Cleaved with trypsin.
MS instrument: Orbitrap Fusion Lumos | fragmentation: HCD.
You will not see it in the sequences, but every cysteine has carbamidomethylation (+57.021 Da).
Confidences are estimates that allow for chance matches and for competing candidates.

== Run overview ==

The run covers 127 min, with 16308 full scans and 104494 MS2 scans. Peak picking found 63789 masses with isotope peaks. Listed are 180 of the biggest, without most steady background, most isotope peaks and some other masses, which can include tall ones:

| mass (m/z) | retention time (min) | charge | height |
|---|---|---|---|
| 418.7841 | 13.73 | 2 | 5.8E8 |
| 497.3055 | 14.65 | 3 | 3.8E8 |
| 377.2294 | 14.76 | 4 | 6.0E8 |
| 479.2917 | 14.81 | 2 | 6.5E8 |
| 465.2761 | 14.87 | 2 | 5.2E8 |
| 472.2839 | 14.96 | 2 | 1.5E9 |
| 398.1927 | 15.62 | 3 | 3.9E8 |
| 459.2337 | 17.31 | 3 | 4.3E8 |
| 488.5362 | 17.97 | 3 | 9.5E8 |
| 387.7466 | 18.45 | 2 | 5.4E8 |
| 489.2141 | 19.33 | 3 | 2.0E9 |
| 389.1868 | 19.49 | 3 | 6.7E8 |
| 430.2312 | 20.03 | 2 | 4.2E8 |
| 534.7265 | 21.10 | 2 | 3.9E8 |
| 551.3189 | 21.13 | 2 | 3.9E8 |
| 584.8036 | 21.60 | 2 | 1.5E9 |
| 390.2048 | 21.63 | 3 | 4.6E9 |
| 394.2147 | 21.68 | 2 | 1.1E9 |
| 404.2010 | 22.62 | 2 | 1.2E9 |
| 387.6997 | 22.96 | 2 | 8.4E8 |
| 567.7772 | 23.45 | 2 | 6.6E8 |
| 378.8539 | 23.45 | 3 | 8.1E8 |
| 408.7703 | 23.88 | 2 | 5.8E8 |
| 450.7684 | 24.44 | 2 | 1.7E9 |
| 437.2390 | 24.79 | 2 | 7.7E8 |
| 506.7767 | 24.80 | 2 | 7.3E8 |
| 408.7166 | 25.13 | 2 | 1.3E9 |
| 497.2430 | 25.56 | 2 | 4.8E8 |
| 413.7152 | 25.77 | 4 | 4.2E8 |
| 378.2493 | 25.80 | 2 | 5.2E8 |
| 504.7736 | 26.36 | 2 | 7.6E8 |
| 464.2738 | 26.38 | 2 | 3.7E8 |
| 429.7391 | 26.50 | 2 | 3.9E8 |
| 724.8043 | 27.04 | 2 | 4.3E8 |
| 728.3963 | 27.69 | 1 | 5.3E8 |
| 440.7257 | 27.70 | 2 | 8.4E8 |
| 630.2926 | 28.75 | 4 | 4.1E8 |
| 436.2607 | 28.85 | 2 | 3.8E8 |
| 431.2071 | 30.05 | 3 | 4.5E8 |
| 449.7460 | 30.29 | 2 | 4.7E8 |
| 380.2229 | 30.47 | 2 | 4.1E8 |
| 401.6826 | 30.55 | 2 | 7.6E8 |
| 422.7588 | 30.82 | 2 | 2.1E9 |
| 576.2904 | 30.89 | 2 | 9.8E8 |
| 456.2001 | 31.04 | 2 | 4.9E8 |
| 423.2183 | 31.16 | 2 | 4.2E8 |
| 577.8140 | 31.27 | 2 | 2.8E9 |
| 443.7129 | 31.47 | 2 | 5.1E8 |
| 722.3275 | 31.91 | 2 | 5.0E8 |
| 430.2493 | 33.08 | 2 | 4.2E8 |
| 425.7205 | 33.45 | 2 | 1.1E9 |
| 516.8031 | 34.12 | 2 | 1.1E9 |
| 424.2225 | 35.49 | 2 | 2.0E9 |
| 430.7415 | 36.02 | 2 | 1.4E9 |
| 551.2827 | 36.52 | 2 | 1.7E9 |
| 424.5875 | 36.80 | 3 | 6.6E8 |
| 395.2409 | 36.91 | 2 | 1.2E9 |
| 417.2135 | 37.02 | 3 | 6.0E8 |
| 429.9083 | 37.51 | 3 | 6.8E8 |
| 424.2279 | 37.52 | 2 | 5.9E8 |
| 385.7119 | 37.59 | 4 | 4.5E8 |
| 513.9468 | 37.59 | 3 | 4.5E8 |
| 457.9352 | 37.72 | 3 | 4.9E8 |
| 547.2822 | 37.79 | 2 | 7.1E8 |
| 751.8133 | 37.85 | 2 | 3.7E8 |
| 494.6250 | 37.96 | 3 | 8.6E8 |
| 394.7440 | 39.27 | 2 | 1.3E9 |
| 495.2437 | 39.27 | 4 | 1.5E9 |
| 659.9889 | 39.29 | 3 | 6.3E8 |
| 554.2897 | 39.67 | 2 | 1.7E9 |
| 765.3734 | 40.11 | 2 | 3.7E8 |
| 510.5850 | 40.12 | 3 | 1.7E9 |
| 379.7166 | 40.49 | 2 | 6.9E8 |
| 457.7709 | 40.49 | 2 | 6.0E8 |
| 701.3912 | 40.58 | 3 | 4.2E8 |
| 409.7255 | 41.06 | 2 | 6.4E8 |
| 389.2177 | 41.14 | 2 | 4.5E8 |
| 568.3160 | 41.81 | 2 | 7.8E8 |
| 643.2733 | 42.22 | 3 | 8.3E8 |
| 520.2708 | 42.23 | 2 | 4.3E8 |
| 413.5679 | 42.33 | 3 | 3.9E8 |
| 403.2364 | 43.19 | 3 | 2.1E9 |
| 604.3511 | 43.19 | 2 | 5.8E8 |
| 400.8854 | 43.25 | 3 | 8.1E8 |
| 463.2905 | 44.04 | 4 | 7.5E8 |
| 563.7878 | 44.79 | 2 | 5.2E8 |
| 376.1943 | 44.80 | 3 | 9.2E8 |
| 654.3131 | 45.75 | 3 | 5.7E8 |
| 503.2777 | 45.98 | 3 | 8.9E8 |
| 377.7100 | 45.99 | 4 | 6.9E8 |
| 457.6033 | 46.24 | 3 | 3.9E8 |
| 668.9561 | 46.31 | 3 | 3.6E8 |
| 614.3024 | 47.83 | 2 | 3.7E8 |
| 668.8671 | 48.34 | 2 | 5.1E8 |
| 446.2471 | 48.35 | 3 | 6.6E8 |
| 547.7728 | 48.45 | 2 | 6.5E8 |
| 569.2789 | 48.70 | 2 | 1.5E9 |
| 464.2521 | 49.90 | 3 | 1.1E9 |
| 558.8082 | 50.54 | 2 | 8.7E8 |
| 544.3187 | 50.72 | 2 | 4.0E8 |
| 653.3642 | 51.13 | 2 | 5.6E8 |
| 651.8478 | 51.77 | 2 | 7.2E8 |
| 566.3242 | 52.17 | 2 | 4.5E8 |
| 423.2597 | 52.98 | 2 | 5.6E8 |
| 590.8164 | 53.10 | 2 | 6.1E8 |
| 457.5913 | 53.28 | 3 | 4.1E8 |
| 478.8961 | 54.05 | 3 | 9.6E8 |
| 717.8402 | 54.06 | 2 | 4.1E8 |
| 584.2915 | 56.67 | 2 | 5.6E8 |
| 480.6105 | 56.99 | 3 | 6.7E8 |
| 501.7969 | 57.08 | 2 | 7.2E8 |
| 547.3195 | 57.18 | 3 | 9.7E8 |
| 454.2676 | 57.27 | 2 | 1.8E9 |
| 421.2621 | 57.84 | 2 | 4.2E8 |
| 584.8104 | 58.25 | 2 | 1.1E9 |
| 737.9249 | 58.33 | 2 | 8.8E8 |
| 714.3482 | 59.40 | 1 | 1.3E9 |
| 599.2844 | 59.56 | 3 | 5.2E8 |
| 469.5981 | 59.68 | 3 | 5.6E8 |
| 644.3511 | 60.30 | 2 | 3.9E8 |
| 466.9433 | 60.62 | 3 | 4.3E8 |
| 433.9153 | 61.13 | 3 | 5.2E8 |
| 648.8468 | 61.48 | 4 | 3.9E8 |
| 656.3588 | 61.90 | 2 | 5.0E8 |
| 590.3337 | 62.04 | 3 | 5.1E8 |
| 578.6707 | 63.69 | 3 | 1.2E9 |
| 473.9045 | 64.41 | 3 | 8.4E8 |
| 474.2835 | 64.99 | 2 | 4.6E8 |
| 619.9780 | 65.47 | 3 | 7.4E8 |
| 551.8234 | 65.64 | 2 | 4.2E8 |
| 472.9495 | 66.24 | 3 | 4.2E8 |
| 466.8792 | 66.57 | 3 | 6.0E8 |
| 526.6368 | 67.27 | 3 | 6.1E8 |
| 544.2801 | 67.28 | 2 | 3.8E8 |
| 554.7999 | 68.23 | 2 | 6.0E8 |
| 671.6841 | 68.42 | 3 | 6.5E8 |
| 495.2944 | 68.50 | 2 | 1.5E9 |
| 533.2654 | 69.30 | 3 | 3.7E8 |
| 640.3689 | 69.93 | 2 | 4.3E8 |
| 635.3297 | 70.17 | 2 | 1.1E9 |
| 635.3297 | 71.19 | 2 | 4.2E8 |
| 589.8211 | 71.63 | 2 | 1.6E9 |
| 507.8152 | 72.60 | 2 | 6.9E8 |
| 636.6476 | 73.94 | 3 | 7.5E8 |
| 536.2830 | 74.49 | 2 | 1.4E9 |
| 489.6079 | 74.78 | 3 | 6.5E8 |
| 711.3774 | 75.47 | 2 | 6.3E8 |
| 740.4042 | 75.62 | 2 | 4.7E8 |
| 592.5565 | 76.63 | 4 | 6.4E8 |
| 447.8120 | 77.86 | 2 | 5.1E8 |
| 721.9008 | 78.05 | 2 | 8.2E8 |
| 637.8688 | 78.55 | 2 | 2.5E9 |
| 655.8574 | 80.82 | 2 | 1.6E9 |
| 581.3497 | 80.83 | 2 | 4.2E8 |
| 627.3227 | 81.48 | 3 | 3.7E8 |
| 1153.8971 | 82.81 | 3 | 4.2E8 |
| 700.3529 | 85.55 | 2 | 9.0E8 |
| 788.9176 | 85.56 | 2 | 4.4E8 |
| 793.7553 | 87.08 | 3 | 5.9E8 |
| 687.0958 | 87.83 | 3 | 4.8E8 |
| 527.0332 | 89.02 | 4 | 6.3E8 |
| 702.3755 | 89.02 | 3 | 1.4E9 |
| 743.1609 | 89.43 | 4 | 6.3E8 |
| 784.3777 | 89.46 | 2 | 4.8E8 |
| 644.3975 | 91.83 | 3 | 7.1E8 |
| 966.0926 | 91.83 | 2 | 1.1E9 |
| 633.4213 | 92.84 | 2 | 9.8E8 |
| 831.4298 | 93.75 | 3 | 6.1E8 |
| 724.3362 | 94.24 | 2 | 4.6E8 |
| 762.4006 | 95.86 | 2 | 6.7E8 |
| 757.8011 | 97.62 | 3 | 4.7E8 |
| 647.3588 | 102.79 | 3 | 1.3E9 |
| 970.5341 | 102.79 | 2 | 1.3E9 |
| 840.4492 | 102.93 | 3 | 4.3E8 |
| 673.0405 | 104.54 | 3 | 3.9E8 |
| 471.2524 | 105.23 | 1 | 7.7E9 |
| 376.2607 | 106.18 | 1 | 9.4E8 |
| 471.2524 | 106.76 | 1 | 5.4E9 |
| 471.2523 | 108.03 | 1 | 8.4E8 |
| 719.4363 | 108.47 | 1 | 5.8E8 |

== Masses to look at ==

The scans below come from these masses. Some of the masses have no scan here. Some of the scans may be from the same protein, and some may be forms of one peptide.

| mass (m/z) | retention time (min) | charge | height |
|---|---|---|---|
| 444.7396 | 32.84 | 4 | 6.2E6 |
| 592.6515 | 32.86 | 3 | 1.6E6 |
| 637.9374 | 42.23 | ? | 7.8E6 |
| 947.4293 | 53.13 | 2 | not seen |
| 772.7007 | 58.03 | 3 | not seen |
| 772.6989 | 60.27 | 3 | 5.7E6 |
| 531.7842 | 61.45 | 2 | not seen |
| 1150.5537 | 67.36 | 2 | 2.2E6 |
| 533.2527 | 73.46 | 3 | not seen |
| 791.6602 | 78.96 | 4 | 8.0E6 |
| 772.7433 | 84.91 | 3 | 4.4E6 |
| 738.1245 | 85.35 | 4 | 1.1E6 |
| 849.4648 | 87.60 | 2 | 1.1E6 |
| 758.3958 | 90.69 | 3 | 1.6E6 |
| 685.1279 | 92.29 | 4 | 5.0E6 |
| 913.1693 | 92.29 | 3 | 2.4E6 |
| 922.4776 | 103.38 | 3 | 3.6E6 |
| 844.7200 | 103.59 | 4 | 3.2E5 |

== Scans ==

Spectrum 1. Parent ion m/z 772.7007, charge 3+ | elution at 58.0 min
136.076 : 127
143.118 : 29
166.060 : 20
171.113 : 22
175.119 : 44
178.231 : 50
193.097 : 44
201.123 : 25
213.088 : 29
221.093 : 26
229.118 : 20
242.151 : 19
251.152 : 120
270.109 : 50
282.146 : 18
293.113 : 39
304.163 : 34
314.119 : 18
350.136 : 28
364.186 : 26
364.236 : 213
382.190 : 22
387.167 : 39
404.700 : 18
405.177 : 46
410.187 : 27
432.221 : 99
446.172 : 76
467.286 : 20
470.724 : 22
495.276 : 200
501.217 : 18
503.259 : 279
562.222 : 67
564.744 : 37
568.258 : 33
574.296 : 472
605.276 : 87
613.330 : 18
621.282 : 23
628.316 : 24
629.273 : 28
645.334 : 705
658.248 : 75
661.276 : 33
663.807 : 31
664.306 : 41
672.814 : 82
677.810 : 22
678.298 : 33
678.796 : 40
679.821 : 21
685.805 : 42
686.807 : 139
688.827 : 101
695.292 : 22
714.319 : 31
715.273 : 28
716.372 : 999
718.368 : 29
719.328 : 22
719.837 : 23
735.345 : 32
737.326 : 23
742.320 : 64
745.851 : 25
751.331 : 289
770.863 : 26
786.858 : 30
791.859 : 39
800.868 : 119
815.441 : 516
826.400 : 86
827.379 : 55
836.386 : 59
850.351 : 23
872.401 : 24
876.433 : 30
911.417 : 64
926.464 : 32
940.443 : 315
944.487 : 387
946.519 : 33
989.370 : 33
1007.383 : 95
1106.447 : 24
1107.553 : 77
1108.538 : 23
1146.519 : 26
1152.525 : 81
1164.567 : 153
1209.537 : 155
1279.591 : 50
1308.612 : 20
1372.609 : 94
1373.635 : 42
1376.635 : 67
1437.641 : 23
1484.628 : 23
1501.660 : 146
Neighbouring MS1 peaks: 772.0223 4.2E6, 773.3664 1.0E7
Likeliest peptide: IHIMPSM(ox)NPDGYEVAAAAQER
Match probability: 99%
Assigned peaks: 716.372 is y7 | 645.334 is y6 | 815.441 is y8 | 574.296 is y5 | 944.487 is y9 | 940.443 is b8 | 751.331 is b13^2 | 503.259 is y4 | 364.236 is b3 | 495.276 is b4 | 1209.537 is b11 | 1164.567 is y11 | 1501.660 is b13 | 686.807 is b12^2 | 136.076 is immonium Y | 251.152 is b2 | 800.868 is b14^2 | 688.827 is y13^2 | 432.221 is y3 | 1372.609 is b12 | 605.276 is b11^2 | 826.400 is b7 | 1152.525 is b10 | 1107.553 is y10 | 446.172 is internal PSM(ox)N | 1376.635 is y13 | 911.417 is y17^2 | 742.320 is b13-18^2 | 836.386 is b15^2 | 827.379 is b15-18^2 | 270.109 is internal PDG | 1279.591 is y12 | 175.119 is y1 | 193.097 is internal GY-28 | 678.796 is b12-17^2 isotope | 293.113 is internal YE | 791.859 is b14-18^2 | 304.163 is y2 | 678.298 is b12-17^2 | 568.258 is b10-17^2 | 926.464 is y9-18 | 143.118 is internal VA-28 | 213.088 is internal PD | 350.136 is internal GYE | 221.093 is internal GY | 201.123 is internal EV-28 | 745.851 is y14^2 | 1484.628 is b13-17 | 382.190 is internal HIM | 677.810 is b12-18^2 | 470.724 is b8^2 | 171.113 is internal VA | 679.821 is y13-18^2 | 1308.612 is b12-64 | 229.118 is internal EV | 467.286 is a4 | 242.151 is internal VAA | 404.700 is b7-18^2

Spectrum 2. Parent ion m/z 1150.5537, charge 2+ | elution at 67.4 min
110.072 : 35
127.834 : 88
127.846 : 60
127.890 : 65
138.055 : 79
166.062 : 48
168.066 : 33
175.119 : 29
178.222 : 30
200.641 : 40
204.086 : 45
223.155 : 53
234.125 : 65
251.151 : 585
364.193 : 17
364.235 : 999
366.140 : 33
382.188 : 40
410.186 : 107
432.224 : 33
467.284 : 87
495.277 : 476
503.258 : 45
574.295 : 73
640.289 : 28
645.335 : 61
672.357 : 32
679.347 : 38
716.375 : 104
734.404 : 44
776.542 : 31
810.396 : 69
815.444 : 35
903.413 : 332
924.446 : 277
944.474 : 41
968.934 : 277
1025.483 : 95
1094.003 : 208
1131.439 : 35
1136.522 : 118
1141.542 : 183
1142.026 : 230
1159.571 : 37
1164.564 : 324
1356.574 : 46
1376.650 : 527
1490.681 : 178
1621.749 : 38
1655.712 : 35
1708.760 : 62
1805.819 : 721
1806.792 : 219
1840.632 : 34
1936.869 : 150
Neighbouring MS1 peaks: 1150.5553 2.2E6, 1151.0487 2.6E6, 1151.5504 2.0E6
Relative to scan 1, the neutral mass is about 15.99 Da lighter. Recurring here: that scan's y4, y5, y6, y7, y8, y9, y11 and y13. Shifted by that mass, divided by the ion's charge: scan 1's b7 to 810.396, b8 to 924.446, b10 to 1136.522, y17^2 to 903.413.
Likeliest peptide: IHIMPSMNPDGYEVAAAAQER
Match probability: 90%
Assigned peaks: 364.235 is b3 | 1805.819 is y17 | 251.151 is b2 | 1376.650 is y13 | 495.277 is b4 | 903.413 is y17^2 | 1164.564 is y11 | 968.934 is y18^2 | 924.446 is b8 | 1142.026 is p-17^2 | 1094.003 is y20^2 | 1141.542 is p-18^2 | 1490.681 is y14 | 1936.869 is y18 | 1136.522 is b10 | 716.375 is y7 | 1025.483 is y19^2 | 467.284 is a4 | 574.295 is y5 | 810.396 is b7 | 1708.760 is y16 | 645.335 is y6 | 223.155 is a2 | 503.258 is y4 | 944.474 is y9 | 1621.749 is y15 | 679.347 is b6 | 110.072 is immonium H | 815.444 is y8 | 432.224 is y3 | 175.119 is y1 | 640.289 is y12^2

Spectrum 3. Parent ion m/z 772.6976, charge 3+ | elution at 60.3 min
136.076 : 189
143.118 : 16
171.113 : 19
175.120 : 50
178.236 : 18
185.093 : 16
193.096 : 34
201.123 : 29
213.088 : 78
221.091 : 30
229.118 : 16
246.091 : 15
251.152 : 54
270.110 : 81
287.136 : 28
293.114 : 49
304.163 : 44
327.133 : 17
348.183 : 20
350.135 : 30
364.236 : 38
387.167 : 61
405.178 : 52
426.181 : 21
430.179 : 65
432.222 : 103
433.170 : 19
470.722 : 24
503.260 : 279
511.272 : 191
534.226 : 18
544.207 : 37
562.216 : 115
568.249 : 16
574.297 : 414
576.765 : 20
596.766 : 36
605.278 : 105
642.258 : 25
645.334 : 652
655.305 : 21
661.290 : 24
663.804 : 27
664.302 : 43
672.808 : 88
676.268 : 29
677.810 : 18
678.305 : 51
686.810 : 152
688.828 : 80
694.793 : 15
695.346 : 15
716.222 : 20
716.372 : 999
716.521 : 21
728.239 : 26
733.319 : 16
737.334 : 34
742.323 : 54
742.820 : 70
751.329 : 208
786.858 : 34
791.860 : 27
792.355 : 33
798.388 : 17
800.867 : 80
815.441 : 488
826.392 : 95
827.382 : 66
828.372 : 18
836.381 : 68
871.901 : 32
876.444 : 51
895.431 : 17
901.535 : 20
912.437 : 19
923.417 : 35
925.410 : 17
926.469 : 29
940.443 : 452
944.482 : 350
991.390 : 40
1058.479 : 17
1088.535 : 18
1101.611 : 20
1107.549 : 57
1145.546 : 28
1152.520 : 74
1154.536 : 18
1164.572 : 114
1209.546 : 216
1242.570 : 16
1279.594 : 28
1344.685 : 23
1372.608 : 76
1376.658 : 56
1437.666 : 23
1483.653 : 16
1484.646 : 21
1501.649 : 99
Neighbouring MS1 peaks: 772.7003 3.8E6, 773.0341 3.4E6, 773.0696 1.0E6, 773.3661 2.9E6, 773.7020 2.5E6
The same precursor as scan 1, but 2 min later. A modification may sit on another residue here, which would move the fragments between the two sites. The peaks in common include scan 1's y7, y8, y9, y10, y11, y12, y13 and y13^2.
Likeliest peptide: IHIM(ox)PSMNPDGYEVAAAAQER
Match probability: 99%
Assigned peaks: 716.372 is y7 | 645.334 is y6 | 815.441 is y8 | 940.443 is b8 | 574.297 is y5 | 944.482 is y9 | 503.260 is y4 | 1209.546 is b11 | 751.329 is b13^2 | 511.272 is b4 | 136.076 is immonium Y | 686.810 is b12^2 | 562.216 is internal PDGYE | 1164.572 is y11 | 605.278 is b11^2 | 432.222 is y3 | 1501.649 is b13 | 826.392 is b7 | 270.110 is internal PDG | 688.828 is y13^2 | 800.867 is b14^2 | 213.088 is internal PD | 1372.608 is b12 | 1152.520 is b10 | 742.820 is b13-17^2 | 836.381 is b15^2 | 827.382 is b15-18^2 | 430.179 is internal PSMN | 1107.549 is y10 | 1376.658 is y13 | 742.323 is b13-18^2 | 251.152 is b2 | 876.444 is b8-64 | 175.120 is y1 | 293.114 is internal YE | 304.163 is y2 | 364.236 is b3 | 596.766 is b11-17^2 | 923.417 is b8-17 | 737.334 is y14-17^2 | 193.096 is internal GY-28 | 792.355 is b14-17^2 | 871.901 is b16^2 | 350.135 is internal GYE | 221.091 is internal GY | 201.123 is internal EV-28 | 926.469 is y9-18 | 287.136 is y2-17 | 1279.594 is y12 | 1145.546 is b11-64 | 791.860 is b14-18^2 | 642.258 is internal PSMNPD | 470.722 is b8^2 | 661.290 is internal PDGYEV | 1484.646 is b13-18 isotope | 348.183 is b6^2 | 576.765 is b10^2 | 433.170 is internal PDGY | 171.113 is internal VA | 677.810 is b12-18^2 | 327.133 is internal NPD | 568.249 is b10-17^2 | 143.118 is internal VA-28 | 229.118 is internal EV | 1483.653 is b13-18 | 185.093 is internal PS | 246.091 is internal MN

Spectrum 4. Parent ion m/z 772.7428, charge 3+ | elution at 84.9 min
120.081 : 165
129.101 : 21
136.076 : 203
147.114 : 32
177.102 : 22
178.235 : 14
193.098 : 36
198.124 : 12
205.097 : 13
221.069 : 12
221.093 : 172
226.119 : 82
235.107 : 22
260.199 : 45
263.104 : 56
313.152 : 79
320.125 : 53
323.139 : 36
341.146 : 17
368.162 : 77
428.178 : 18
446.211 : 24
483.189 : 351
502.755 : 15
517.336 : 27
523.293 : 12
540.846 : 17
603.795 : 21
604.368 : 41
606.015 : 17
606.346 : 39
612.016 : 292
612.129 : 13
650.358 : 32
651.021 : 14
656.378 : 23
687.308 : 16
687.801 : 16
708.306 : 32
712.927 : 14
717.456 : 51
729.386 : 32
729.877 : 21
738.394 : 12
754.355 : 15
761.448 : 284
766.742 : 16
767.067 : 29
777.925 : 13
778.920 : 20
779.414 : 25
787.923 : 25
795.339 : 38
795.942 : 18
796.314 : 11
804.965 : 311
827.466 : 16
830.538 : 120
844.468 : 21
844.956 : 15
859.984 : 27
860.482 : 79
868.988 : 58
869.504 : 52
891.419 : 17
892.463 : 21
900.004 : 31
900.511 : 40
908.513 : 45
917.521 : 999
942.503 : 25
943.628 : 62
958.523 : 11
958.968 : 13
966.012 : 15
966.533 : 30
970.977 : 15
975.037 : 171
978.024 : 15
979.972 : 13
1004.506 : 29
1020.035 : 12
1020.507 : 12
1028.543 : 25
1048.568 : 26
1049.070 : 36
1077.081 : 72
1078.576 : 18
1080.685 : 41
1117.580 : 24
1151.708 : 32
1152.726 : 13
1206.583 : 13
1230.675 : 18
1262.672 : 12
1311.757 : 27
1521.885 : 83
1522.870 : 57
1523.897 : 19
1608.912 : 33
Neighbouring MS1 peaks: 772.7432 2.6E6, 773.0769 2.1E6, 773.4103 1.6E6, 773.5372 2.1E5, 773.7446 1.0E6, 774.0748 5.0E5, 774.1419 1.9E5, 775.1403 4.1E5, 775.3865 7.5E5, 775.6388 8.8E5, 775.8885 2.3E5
Likeliest peptide: YGFDPQSPLCAHIILSGTVIK
Match probability: 99%
Assigned peaks: 917.521 is y17^2 | 483.189 is b4 | 804.965 is y15^2 | 761.448 is y14^2 | 136.076 is immonium Y | 221.093 is b2 | 975.037 is y18^2 | 120.081 is immonium F | 830.538 is y8 | 1521.885 is y14 | 226.119 is internal PQ | 860.482 is y16-17^2 | 313.152 is internal PQS | 368.162 is b3 | 1077.081 is y20^2 | 943.628 is y9 | 868.988 is y16^2 | 263.104 is internal FD | 320.125 is internal GFD | 717.456 is y7 | 908.513 is y17-18^2 | 260.199 is y2 | 1080.685 is y10 | 604.368 is y6 | 795.339 is b7 | 1049.070 is y19^2 isotope | 193.098 is a2 | 1608.912 is y15 | 1151.708 is y11 | 650.358 is y18^3 | 147.114 is y1 | 708.306 is b6 | 966.533 is y18-17^2 | 767.067 is p-17^3 | 1311.757 is y12 | 517.336 is y5 | 859.984 is y16-18^2 | 1048.568 is y19^2 | 656.378 is y12^2 | 235.107 is internal FD-28 | 177.102 is internal GF-28 | 129.101 is y1-18 | 428.178 is internal DPQS | 540.846 is y10^2 | 341.146 is internal DPQ | 687.308 is b12^2 | 766.742 is p-18^3 | 970.977 is b18-17^2 | 712.927 is y13^2 | 205.097 is internal GF | 1020.507 is b19-17^2 | 523.293 is internal PQSPL | 198.124 is internal PQ-28

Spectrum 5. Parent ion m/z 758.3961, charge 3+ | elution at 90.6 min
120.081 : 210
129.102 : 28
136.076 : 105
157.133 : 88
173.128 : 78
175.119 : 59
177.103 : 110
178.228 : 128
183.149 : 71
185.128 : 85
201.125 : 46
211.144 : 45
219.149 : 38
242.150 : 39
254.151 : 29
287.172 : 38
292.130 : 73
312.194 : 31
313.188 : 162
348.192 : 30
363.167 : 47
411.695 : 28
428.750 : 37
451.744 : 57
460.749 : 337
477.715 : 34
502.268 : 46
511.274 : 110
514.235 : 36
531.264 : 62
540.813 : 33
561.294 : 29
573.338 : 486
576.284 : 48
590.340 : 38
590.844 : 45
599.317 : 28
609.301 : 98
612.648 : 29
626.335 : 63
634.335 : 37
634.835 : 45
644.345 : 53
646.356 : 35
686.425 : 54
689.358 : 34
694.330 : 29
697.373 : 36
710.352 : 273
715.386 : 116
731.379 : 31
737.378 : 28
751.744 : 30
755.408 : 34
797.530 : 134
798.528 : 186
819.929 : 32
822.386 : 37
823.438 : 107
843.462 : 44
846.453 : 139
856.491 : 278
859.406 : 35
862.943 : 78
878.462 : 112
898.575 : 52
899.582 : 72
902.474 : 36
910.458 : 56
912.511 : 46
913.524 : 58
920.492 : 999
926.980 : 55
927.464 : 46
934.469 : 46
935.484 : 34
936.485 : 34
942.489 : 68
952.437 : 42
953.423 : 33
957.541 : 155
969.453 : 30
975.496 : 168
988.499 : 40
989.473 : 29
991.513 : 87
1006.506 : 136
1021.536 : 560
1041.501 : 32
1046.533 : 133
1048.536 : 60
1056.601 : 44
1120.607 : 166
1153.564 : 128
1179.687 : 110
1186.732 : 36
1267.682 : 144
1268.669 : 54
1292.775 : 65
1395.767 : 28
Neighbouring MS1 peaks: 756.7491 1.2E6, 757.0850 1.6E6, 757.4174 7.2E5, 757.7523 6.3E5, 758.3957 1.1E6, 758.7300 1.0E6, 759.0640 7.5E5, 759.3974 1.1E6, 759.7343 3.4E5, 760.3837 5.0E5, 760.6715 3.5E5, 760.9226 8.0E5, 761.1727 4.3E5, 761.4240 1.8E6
Likeliest peptide: ALQMSLAYQFVTPLTSM(ox)TVR
Match probability: 99%
Assigned peaks: 920.492 is y8 | 1021.536 is y9 | 460.749 is y8^2 | 856.491 is y8-64 | 710.352 is y6 | 120.081 is immonium F | 1120.607 is y10 | 313.188 is b3 | 957.541 is y9-64 | 1267.682 is y11 | 1006.506 is b9 | 1153.564 is b10 | 715.386 is b7 | 511.274 is y9^2 | 823.438 is y7 | 136.076 is immonium Y | 609.301 is y5 | 157.133 is a2 | 185.128 is b2 | 173.128 is internal SL-28 | 292.130 is internal YQ | 183.149 is internal PL-28 | 626.335 is b6-18 | 531.264 is b5 | 175.119 is y1 | 451.744 is y8-18^2 | 644.345 is b6 | 363.167 is internal AYQ | 201.125 is internal SL | 502.268 is y9-18^2 | 211.144 is internal PL | 634.835 is y11^2 isotope | 1056.601 is y10-64 | 988.499 is b9-18 | 242.150 is internal LQ | 428.750 is y8-64^2 | 634.335 is y11^2 | 697.373 is b7-18 | 514.235 is b5-17 | 902.474 is y8-18 | 646.356 is y6-64 | 689.358 is y12-18^2 | 312.194 is internal TPL | 348.192 is internal LAY | 989.473 is b9-17

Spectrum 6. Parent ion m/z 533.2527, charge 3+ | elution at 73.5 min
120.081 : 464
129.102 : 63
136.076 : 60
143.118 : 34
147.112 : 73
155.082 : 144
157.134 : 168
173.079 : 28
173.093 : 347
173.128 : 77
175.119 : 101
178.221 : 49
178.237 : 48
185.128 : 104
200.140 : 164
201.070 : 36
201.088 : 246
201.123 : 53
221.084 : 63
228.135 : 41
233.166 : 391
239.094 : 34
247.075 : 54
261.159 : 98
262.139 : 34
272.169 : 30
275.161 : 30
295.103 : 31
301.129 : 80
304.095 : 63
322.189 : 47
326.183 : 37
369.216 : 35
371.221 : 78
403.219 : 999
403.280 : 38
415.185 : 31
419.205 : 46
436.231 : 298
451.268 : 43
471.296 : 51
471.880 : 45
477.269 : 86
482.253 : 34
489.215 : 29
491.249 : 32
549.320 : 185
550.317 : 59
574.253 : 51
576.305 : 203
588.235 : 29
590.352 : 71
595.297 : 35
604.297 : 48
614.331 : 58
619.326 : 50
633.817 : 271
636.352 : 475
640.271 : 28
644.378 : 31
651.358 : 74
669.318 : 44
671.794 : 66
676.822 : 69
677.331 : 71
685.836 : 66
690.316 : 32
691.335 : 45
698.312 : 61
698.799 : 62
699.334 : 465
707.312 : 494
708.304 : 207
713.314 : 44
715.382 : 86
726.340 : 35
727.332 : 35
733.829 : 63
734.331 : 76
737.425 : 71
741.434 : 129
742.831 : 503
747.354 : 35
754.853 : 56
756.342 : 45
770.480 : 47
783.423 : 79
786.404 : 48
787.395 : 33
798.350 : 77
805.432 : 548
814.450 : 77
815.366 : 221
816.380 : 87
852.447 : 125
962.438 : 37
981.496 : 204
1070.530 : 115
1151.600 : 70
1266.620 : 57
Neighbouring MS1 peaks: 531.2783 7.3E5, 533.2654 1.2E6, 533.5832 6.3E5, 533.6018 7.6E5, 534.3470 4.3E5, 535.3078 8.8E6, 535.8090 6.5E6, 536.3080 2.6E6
Likeliest peptide: AEMDGLEDFLSKDK
Match probability: 99%
Assigned peaks: 699.334 is y12^2 | 120.081 is immonium F | 173.093 is a2 | 633.817 is y11^2 | 201.088 is b2 | 981.496 is y8 | 576.305 is y10^2 | 852.447 is y7 | 477.269 is y4 | 147.112 is y1 | 737.425 is y6 | 590.352 is y5 | 1151.600 is y10 | 304.095 is internal MDG | 129.102 is y1-18 | 1266.620 is y11 | 754.853 is y13-18^2 | 369.216 is y6^2 | 262.139 is y2 | 491.249 is y8^2 | 415.185 is internal DGLE

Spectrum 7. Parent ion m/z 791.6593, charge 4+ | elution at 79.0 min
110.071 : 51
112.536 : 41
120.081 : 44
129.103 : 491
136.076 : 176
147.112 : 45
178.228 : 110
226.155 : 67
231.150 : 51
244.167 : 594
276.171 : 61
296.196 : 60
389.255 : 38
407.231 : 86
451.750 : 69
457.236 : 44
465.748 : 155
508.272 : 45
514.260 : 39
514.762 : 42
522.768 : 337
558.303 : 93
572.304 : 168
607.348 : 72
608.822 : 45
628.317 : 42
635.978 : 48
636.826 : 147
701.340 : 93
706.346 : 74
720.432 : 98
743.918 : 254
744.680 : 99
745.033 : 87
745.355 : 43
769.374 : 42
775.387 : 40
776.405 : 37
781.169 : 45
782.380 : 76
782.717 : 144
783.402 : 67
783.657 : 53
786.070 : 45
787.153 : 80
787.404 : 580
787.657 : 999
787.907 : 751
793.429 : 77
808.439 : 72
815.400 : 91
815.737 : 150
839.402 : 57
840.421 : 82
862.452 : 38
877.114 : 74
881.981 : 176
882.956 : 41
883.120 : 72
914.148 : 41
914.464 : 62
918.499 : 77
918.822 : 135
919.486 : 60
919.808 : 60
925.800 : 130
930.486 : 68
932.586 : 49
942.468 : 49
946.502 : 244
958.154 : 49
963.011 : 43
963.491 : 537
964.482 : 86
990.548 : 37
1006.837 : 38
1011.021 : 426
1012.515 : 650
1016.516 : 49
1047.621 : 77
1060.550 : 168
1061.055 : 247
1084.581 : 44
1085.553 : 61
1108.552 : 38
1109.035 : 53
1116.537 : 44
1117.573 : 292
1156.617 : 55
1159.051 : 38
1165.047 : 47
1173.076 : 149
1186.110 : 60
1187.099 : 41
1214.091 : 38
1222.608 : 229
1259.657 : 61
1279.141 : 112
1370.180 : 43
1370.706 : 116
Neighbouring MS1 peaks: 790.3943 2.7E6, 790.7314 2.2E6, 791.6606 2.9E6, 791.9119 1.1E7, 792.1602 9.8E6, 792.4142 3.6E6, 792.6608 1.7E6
Likeliest peptide: KFIEQFHNVEEFEARPDDLVIVTYPK
Match probability: 99%
Assigned peaks: 787.657 is p-17^4 isotope | 787.907 is p-17^4 2nd isotope | 1012.515 is y25^3 | 244.167 is y2 | 787.404 is p-17^4 | 963.491 is y24^3 | 129.103 is y1-18 | 1011.021 is y17^2 | 522.768 is b8^2 | 1117.573 is y19^2 | 743.918 is y13^2 | 1061.055 is y18^2 isotope | 946.502 is y16^2 | 1222.608 is b20^2 | 136.076 is immonium Y | 881.981 is y15^2 | 572.304 is b9^2 | 1060.550 is y18^2 | 465.748 is b7^2 | 815.737 is b20^3 isotope | 1173.076 is b19^2 | 636.826 is b10^2 | 782.717 is b19^3 isotope | 925.800 is y23^3 | 1370.706 is b23-17^2 | 1279.141 is b21^2 | 744.680 is b18^3 | 720.432 is y6 | 701.340 is b11^2 | 815.400 is b20^3 | 407.231 is y3 | 787.153 is p-18^4 | 793.429 is b6 | 1047.621 is y9 | 782.380 is b19^3 | 706.346 is b17^3 | 607.348 is y5 | 808.439 is y14^2 | 930.486 is b7 | 226.155 is y2-18 | 1259.657 is y21^2 | 276.171 is b2 | 1186.110 is y20^2 | 919.808 is b23^3 | 839.402 is b13^2 | 110.071 is immonium H | 932.586 is y8 | 508.272 is y4 | 147.112 is y1 | 120.081 is immonium F | 457.236 is b7-17^2 | 1116.537 is b18^2 | 1370.180 is b23-18^2 | 628.317 is b10-17^2 | 514.762 is b8-17^2 isotope | 514.260 is b8-17^2 | 1214.091 is b20-17^2 | 389.255 is b3 | 1108.552 is y19-18^2 | 776.405 is b6-17

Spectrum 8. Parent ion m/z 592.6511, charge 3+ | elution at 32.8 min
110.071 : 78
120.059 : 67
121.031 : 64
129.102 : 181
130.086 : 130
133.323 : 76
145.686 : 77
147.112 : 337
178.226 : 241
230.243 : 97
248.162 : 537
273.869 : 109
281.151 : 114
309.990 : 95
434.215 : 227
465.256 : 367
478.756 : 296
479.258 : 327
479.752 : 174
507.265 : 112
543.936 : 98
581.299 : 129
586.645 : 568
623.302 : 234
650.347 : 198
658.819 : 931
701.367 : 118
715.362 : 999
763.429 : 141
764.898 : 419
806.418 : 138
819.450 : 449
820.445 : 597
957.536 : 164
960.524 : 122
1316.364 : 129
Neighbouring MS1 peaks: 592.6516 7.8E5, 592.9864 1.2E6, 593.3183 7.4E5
Likeliest peptide: HRVQELGHGCAALVTK
Match probability: 99%
Assigned peaks: 715.362 is b13^2 | 658.819 is b12^2 | 820.445 is b7 | 586.645 is p-18^3 | 248.162 is y2 | 819.450 is y8 | 764.898 is b14^2 | 147.112 is y1 | 479.258 is b8^2 | 478.756 is y9^2 | 623.302 is b11^2 | 650.347 is b5 | 129.102 is y1-18 | 763.429 is b6 | 806.418 is b15-18^2 | 130.086 is y1-17 | 507.265 is y10^2 | 110.071 is immonium H

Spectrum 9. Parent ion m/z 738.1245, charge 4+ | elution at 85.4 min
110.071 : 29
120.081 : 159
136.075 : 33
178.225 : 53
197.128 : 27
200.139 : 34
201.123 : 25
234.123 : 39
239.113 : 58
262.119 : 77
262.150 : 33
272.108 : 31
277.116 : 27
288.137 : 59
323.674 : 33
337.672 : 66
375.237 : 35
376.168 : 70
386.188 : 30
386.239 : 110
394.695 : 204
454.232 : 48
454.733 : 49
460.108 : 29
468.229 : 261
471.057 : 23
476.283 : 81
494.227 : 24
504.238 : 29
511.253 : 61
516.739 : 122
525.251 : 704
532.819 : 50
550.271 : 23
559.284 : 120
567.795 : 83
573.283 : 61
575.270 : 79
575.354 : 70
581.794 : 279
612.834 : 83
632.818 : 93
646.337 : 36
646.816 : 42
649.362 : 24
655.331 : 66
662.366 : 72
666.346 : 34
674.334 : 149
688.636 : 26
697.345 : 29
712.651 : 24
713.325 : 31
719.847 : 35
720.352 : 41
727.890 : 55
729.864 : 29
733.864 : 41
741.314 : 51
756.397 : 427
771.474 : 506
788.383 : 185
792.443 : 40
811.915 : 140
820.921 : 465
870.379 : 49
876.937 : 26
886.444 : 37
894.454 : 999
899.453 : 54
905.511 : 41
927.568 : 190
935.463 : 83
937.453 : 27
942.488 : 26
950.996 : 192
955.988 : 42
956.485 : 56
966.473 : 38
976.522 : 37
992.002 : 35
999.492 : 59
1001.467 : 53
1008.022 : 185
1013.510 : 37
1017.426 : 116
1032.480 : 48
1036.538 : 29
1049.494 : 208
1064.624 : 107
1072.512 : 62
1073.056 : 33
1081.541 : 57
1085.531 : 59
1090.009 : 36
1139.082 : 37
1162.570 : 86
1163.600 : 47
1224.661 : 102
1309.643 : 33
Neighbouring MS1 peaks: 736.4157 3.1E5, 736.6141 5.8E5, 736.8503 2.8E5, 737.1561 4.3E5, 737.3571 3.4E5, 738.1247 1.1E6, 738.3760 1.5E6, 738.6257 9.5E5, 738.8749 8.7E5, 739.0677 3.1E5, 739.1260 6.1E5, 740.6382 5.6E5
Likeliest peptide: THHQAVNFNIFEGMVCHGVPVVTISR
Match probability: 99%
Assigned peaks: 894.454 is y16^2 | 525.251 is b9^2 | 771.474 is y7 | 820.921 is y15^2 | 756.397 is y14^2 | 581.794 is b10^2 | 468.229 is b8^2 | 1049.494 is b9 | 394.695 is b7^2 | 950.996 is y17^2 | 927.568 is y9 | 1008.022 is y18^2 | 788.383 is b7 | 120.081 is immonium F | 674.334 is b6 | 811.915 is y15-18^2 | 516.739 is b9-17^2 | 386.239 is y7^2 | 1064.624 is y10 | 1224.661 is y11 | 1162.570 is b10 | 935.463 is b8 | 612.834 is y11^2 | 476.283 is y4 | 575.270 is b5 | 262.119 is internal NF | 662.366 is y12^2 | 376.168 is b3 | 575.354 is y5 | 337.672 is b6^2 | 655.331 is b11^2 | 573.283 is b10-17^2 | 999.492 is y18-17^2 | 288.137 is b5^2 | 239.113 is b2 | 1081.541 is y19^2 | 727.890 is y13^2 | 532.819 is y10^2 | 1032.480 is b9-17 | 646.816 is b11-17^2 | 720.352 is b12^2 isotope | 733.864 is p-17^4 | 234.123 is internal NF-28 | 1090.009 is b19^2 | 375.237 is y3 | 719.847 is b12^2 | 1309.643 is b11 | 1073.056 is y19-17^2 | 262.150 is y2 | 110.071 is immonium H | 504.238 is b4 | 197.128 is internal VP | 942.488 is y17-17^2 | 201.123 is internal VT

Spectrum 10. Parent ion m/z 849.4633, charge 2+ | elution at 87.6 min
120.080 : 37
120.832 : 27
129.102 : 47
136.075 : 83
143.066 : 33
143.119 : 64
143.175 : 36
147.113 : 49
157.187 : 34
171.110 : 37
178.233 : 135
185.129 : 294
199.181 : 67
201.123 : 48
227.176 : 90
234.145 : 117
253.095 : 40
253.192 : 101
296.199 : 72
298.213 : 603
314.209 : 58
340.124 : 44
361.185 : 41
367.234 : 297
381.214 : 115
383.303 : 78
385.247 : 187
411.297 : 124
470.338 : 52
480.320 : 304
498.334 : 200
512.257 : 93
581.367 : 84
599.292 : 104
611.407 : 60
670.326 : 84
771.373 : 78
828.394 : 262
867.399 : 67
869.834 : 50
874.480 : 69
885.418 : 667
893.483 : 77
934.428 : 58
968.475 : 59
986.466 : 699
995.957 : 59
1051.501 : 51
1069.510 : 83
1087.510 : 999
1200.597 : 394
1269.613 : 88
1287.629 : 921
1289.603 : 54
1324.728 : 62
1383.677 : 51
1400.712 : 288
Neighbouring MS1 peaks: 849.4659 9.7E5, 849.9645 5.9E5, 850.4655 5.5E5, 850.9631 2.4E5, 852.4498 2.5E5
Likeliest peptide: LAILSLTTGGTASMFSK
Match probability: 99%
Assigned peaks: 1087.510 is y11 | 1287.629 is y13 | 986.466 is y10 | 885.418 is y9 | 298.213 is b3 | 1200.597 is y12 | 480.320 is b5-18 | 185.129 is b2 | 1400.712 is y14 | 828.394 is y8 | 498.334 is b5 | 385.247 is internal AILS | 411.297 is b4 | 234.145 is y2 | 381.214 is y3 | 599.292 is y5 | 512.257 is y4 | 227.176 is internal IL | 1269.613 is y13-18 | 670.326 is y6 | 1069.510 is y11-18 | 383.303 is a4 | 771.373 is y7 | 296.199 is internal ILS-18 | 199.181 is internal IL-28 | 867.399 is y9-18 | 611.407 is b6 | 314.209 is internal ILS | 470.338 is a5 | 1383.677 is y14-17 | 147.113 is y1 | 201.123 is internal LS | 129.102 is y1-18 | 120.080 is immonium F

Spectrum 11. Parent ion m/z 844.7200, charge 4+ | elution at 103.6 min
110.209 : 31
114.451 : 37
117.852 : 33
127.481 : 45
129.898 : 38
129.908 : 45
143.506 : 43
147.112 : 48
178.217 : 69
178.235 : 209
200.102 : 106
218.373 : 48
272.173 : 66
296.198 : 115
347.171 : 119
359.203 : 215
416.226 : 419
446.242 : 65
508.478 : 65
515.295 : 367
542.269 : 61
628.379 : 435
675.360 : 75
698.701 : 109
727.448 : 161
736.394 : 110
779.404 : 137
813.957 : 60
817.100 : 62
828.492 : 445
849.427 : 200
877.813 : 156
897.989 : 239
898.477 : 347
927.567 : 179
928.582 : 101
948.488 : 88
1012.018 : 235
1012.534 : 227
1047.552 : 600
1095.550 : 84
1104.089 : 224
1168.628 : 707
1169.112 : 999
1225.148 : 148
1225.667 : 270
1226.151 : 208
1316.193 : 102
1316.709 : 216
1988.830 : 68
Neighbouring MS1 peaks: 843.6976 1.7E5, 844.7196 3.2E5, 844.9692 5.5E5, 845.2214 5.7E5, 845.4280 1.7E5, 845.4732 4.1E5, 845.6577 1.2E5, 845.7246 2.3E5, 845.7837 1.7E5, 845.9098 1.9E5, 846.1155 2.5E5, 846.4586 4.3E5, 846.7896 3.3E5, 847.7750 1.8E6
Likeliest peptide: VNLIGEHTDYNRGLVLPMALELVTVLVGSPR
Match probability: 90%
Assigned peaks: 1168.628 is b21^2 | 1047.552 is b19^2 | 828.492 is y8 | 628.379 is y6 | 416.226 is y4 | 515.295 is y5 | 897.989 is b16^2 | 1012.018 is b18^2 | 1104.089 is b20^2 | 1316.709 is b24-17^2 | 359.203 is y3 | 927.567 is y9 | 727.448 is y7 | 1225.148 is b22^2 | 779.404 is b21^3 | 736.394 is b20^3 | 698.701 is b19^3 | 200.102 is y4-17^2 | 1316.193 is b24-18^2 | 272.173 is y2 | 817.100 is b22^3 | 542.269 is internal PMALE

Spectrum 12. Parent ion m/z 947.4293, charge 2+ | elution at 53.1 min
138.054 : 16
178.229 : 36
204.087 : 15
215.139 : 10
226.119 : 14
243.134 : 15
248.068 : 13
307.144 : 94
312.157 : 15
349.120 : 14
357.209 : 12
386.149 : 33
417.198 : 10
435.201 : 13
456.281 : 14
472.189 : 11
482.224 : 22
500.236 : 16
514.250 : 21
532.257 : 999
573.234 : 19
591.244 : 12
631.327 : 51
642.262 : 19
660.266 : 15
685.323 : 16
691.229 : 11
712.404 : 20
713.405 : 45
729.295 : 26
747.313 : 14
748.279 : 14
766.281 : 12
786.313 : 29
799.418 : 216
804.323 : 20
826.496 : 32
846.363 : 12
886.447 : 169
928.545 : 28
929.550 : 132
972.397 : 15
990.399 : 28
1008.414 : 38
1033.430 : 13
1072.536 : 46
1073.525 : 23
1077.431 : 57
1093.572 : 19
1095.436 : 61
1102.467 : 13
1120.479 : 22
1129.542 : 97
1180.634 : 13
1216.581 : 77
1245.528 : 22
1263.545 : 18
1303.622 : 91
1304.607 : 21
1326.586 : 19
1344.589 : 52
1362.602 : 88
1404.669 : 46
Likeliest peptide: ELSCTSSGWSPAVPQCK
Match probability: 99%
Assigned peaks: 532.257 is y4 | 799.418 is y7 | 886.447 is y8 | 1129.542 is y10 | 307.144 is y2 | 1303.622 is y12 | 1362.602 is b13 | 1216.581 is y11 | 1095.436 is b10 | 1077.431 is b10-18 | 1344.589 is b13-18 | 631.327 is y5 | 1404.669 is y13 | 1072.536 is y9 | 1008.414 is b9 | 386.149 is internal PQC | 990.399 is b9-18 | 1245.528 is b12-18 | 804.323 is b8-18 | 573.234 is b5-18 | 1263.545 is b12 | 685.323 is y6-17 | 312.157 is b3-18 | 243.134 is b2 | 660.266 is b6-18 | 747.313 is b7-18 | 226.119 is internal PQ | 349.120 is internal SCT | 435.201 is y3 | 591.244 is b5 | 472.189 is b4-18 | 215.139 is a2

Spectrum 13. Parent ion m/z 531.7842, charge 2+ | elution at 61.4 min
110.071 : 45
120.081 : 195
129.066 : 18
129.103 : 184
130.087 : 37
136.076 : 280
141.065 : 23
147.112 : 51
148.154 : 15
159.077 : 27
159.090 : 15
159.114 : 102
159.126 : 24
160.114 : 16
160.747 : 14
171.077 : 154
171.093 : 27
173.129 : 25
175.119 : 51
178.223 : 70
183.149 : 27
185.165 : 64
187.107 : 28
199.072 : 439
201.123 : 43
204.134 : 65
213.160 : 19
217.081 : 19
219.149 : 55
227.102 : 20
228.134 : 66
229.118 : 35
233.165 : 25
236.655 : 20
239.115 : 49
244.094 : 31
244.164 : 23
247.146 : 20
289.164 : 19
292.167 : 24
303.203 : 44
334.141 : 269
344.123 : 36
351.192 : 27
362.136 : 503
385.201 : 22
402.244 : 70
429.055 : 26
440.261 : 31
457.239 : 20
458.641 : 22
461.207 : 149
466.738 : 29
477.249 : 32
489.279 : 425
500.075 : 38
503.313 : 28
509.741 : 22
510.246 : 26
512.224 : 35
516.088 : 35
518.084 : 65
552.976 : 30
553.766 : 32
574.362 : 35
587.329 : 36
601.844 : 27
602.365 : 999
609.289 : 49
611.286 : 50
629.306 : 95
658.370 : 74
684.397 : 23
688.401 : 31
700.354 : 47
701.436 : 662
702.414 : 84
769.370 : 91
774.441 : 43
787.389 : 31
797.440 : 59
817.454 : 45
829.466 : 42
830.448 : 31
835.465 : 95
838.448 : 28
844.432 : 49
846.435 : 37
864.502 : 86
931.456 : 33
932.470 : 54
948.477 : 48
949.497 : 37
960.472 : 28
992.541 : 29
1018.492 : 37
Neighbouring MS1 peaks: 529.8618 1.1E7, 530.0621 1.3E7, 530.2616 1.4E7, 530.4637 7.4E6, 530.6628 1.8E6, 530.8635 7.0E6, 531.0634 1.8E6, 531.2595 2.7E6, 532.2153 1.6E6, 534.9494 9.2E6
Likeliest peptide: (+26)-DGYVLSLNR
Match probability: 85%
Assigned peaks: 602.365 is y5 | 701.436 is y6 | 362.136 is b3 | 199.072 is b2 | 489.279 is y4 | 136.076 is immonium Y | 334.141 is a3 | 171.077 is a2 | 461.207 is b4 | 864.502 is y7 | 402.244 is y3 | 228.134 is internal LN | 185.165 is internal VL-28 | 175.119 is y1 | 201.123 is internal LS | 344.123 is b3-18 | 173.129 is internal LS-28 | 684.397 is y6-17 | 289.164 is y2 | 213.160 is internal VL

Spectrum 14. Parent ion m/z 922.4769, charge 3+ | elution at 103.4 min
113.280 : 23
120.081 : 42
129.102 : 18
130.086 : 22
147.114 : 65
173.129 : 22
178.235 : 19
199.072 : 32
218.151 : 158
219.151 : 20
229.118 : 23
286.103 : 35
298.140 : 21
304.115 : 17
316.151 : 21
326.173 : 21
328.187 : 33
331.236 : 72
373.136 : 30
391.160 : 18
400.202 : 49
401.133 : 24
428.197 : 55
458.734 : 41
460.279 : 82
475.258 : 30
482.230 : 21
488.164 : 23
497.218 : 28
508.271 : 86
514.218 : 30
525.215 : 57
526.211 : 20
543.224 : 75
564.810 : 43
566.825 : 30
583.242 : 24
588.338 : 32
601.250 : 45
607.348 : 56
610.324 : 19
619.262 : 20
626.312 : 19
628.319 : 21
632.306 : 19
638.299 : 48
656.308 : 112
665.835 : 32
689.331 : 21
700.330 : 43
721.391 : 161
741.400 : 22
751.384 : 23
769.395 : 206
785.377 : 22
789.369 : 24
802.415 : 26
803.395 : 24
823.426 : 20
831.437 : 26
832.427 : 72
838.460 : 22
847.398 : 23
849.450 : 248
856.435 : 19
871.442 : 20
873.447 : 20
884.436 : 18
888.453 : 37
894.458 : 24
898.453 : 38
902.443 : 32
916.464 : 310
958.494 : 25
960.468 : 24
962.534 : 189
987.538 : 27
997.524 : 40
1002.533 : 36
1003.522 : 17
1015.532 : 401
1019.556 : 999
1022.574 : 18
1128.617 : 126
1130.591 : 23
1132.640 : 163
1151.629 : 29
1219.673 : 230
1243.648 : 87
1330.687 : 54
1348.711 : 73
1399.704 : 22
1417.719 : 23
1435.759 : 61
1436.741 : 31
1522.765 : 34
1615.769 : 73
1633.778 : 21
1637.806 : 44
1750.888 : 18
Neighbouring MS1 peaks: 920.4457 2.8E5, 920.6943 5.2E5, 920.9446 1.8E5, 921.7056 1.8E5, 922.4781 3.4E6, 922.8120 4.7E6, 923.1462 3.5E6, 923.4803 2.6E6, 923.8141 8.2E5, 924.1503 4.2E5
Likeliest peptide: CGPIDILFVLDSSESIGLQNFEIAK
Match probability: 99%
Assigned peaks: 1019.556 is y9 | 1015.532 is b9 | 916.464 is b8 | 849.450 is y7 | 1219.673 is y11 | 769.395 is b7 | 962.534 is y8 | 1132.640 is y10 | 721.391 is y6 | 218.151 is y2 | 1128.617 is b10 | 656.308 is b6 | 1243.648 is b11 | 460.279 is y4 | 543.224 is b5 | 1348.711 is y12 | 1615.769 is b15-18 | 331.236 is y3 | 832.427 is y7-17 | 147.114 is y1 | 1435.759 is y13 | 525.215 is b5-18 | 607.348 is y5 | 428.197 is b4 | 1330.687 is b12 | 400.202 is a4 | 638.299 is b6-18 | 1637.806 is y15 | 120.081 is immonium F | 997.524 is b9-18 | 898.453 is b8-18 | 1002.533 is y9-17 | 286.103 is internal SSE-18 | 328.187 is internal VLD | 475.258 is internal FVLD | 566.825 is y10^2 | 987.538 is a9 | 831.437 is y7-18 | 1417.719 is b13 | 229.118 is internal ID | 751.384 is b7-18 | 1399.704 is b13-18 | 741.400 is a7 | 130.086 is y1-17 | 1633.778 is b15 | 298.140 is internal LDS-18 | 326.173 is internal PID | 628.319 is a6 | 316.151 is internal LDS | 391.160 is internal NFE | 1750.888 is y16 | 129.102 is y1-18 | 304.115 is internal SSE

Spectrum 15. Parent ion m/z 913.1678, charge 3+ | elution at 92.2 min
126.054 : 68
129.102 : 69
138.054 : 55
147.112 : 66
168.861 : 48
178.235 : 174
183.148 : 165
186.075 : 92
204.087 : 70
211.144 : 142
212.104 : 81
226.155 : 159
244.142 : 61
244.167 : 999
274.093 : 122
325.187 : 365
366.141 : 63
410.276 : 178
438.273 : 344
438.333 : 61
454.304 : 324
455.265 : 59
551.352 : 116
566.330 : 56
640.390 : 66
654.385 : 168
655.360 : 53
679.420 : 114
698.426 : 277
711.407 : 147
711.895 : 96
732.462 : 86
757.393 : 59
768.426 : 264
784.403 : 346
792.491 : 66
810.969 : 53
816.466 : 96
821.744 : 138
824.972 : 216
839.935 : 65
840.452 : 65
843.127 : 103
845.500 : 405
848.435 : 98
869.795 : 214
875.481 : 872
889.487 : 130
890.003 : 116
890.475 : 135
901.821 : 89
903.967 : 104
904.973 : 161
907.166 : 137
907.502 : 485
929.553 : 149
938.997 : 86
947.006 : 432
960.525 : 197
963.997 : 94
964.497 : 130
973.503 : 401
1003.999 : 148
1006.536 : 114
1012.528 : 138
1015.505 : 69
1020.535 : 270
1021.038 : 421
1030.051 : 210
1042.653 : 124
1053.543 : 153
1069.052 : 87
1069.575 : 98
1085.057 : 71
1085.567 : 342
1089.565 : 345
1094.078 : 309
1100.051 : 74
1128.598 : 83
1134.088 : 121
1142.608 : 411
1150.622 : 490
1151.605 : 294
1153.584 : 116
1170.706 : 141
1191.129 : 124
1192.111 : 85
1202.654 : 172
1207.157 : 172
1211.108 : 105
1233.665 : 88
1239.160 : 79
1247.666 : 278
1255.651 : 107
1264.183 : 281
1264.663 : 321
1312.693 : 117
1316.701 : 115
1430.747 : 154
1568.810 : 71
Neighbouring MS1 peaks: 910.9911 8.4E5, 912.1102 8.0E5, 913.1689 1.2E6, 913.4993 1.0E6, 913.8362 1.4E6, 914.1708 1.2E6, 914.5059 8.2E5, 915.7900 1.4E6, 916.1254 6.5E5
Likeliest peptide: LPNLLQLHLQHNNLEDFPFPLPK
Match probability: 99%
Assigned peaks: 244.167 is y2 | 1150.622 is y19^2 | 907.502 is p-17^3 | 947.006 is b16^2 | 1021.038 is y17-18^2 | 1142.608 is b19^2 | 845.500 is y7 | 973.503 is y16^2 | 325.187 is b3 | 784.403 is y13^2 | 1089.565 is y9 | 438.273 is b4 | 1085.567 is y18-17^2 | 454.304 is y4 | 1094.078 is y18^2 | 1264.183 is y21^2 | 1247.666 is b21^2 | 698.426 is y6 | 1020.535 is b17^2 | 768.426 is b13^2 | 824.972 is b14^2 | 1030.051 is y17^2 | 960.525 is y8 | 410.276 is a4 | 1207.157 is y20^2 | 1202.654 is y10 | 654.385 is b11^2 | 183.148 is a2 | 904.973 is y15^2 | 226.155 is y2-18 | 1430.747 is y12 | 929.553 is b8 | 711.407 is b12^2 | 211.144 is b2 | 1170.706 is b10 | 907.166 is p-18^3 | 964.497 is y16-18^2 | 889.487 is b15^2 | 1191.129 is b20^2 | 1042.653 is b9 | 1134.088 is b19-17^2 | 1312.693 is y22^2 | 551.352 is b5 | 1316.701 is y11 | 679.420 is b6 | 1255.651 is y21-17^2 | 843.127 is y21^3 | 848.435 is y14^2 | 816.466 is b14-17^2 | 1069.052 is b18^2 | 212.104 is internal PN | 1239.160 is b21-17^2 | 1085.057 is y18-18^2 | 129.102 is y1-18 | 147.112 is y1 | 792.491 is b7 | 455.265 is internal PFPL | 566.330 is internal PNLLQ

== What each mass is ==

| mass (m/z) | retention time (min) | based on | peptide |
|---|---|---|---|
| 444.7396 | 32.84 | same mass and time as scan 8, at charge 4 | HRVQELGHGCAALVTK |
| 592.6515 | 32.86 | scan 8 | HRVQELGHGCAALVTK |
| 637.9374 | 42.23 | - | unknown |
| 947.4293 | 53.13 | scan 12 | ELSCTSSGWSPAVPQCK |
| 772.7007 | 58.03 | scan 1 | IHIMPSM(ox)NPDGYEVAAAAQER |
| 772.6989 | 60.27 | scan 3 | IHIM(ox)PSMNPDGYEVAAAAQER |
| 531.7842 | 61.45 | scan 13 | (+26)-DGYVLSLNR |
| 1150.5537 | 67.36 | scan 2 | IHIMPSMNPDGYEVAAAAQER |
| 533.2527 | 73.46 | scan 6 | AEMDGLEDFLSKDK |
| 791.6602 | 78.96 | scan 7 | KFIEQFHNVEEFEARPDDLVIVTYPK |
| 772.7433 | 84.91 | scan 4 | YGFDPQSPLCAHIILSGTVIK |
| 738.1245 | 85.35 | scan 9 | THHQAVNFNIFEGMVCHGVPVVTISR |
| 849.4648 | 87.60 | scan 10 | LAILSLTTGGTASMFSK |
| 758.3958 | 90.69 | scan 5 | ALQMSLAYQFVTPLTSM(ox)TVR |
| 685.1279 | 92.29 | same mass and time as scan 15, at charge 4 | LPNLLQLHLQHNNLEDFPFPLPK |
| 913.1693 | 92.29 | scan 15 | LPNLLQLHLQHNNLEDFPFPLPK |
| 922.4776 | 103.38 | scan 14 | CGPIDILFVLDSSESIGLQNFEIAK |
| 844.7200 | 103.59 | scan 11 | VNLIGEHTDYNRGLVLPMALELVTVLVGSPR |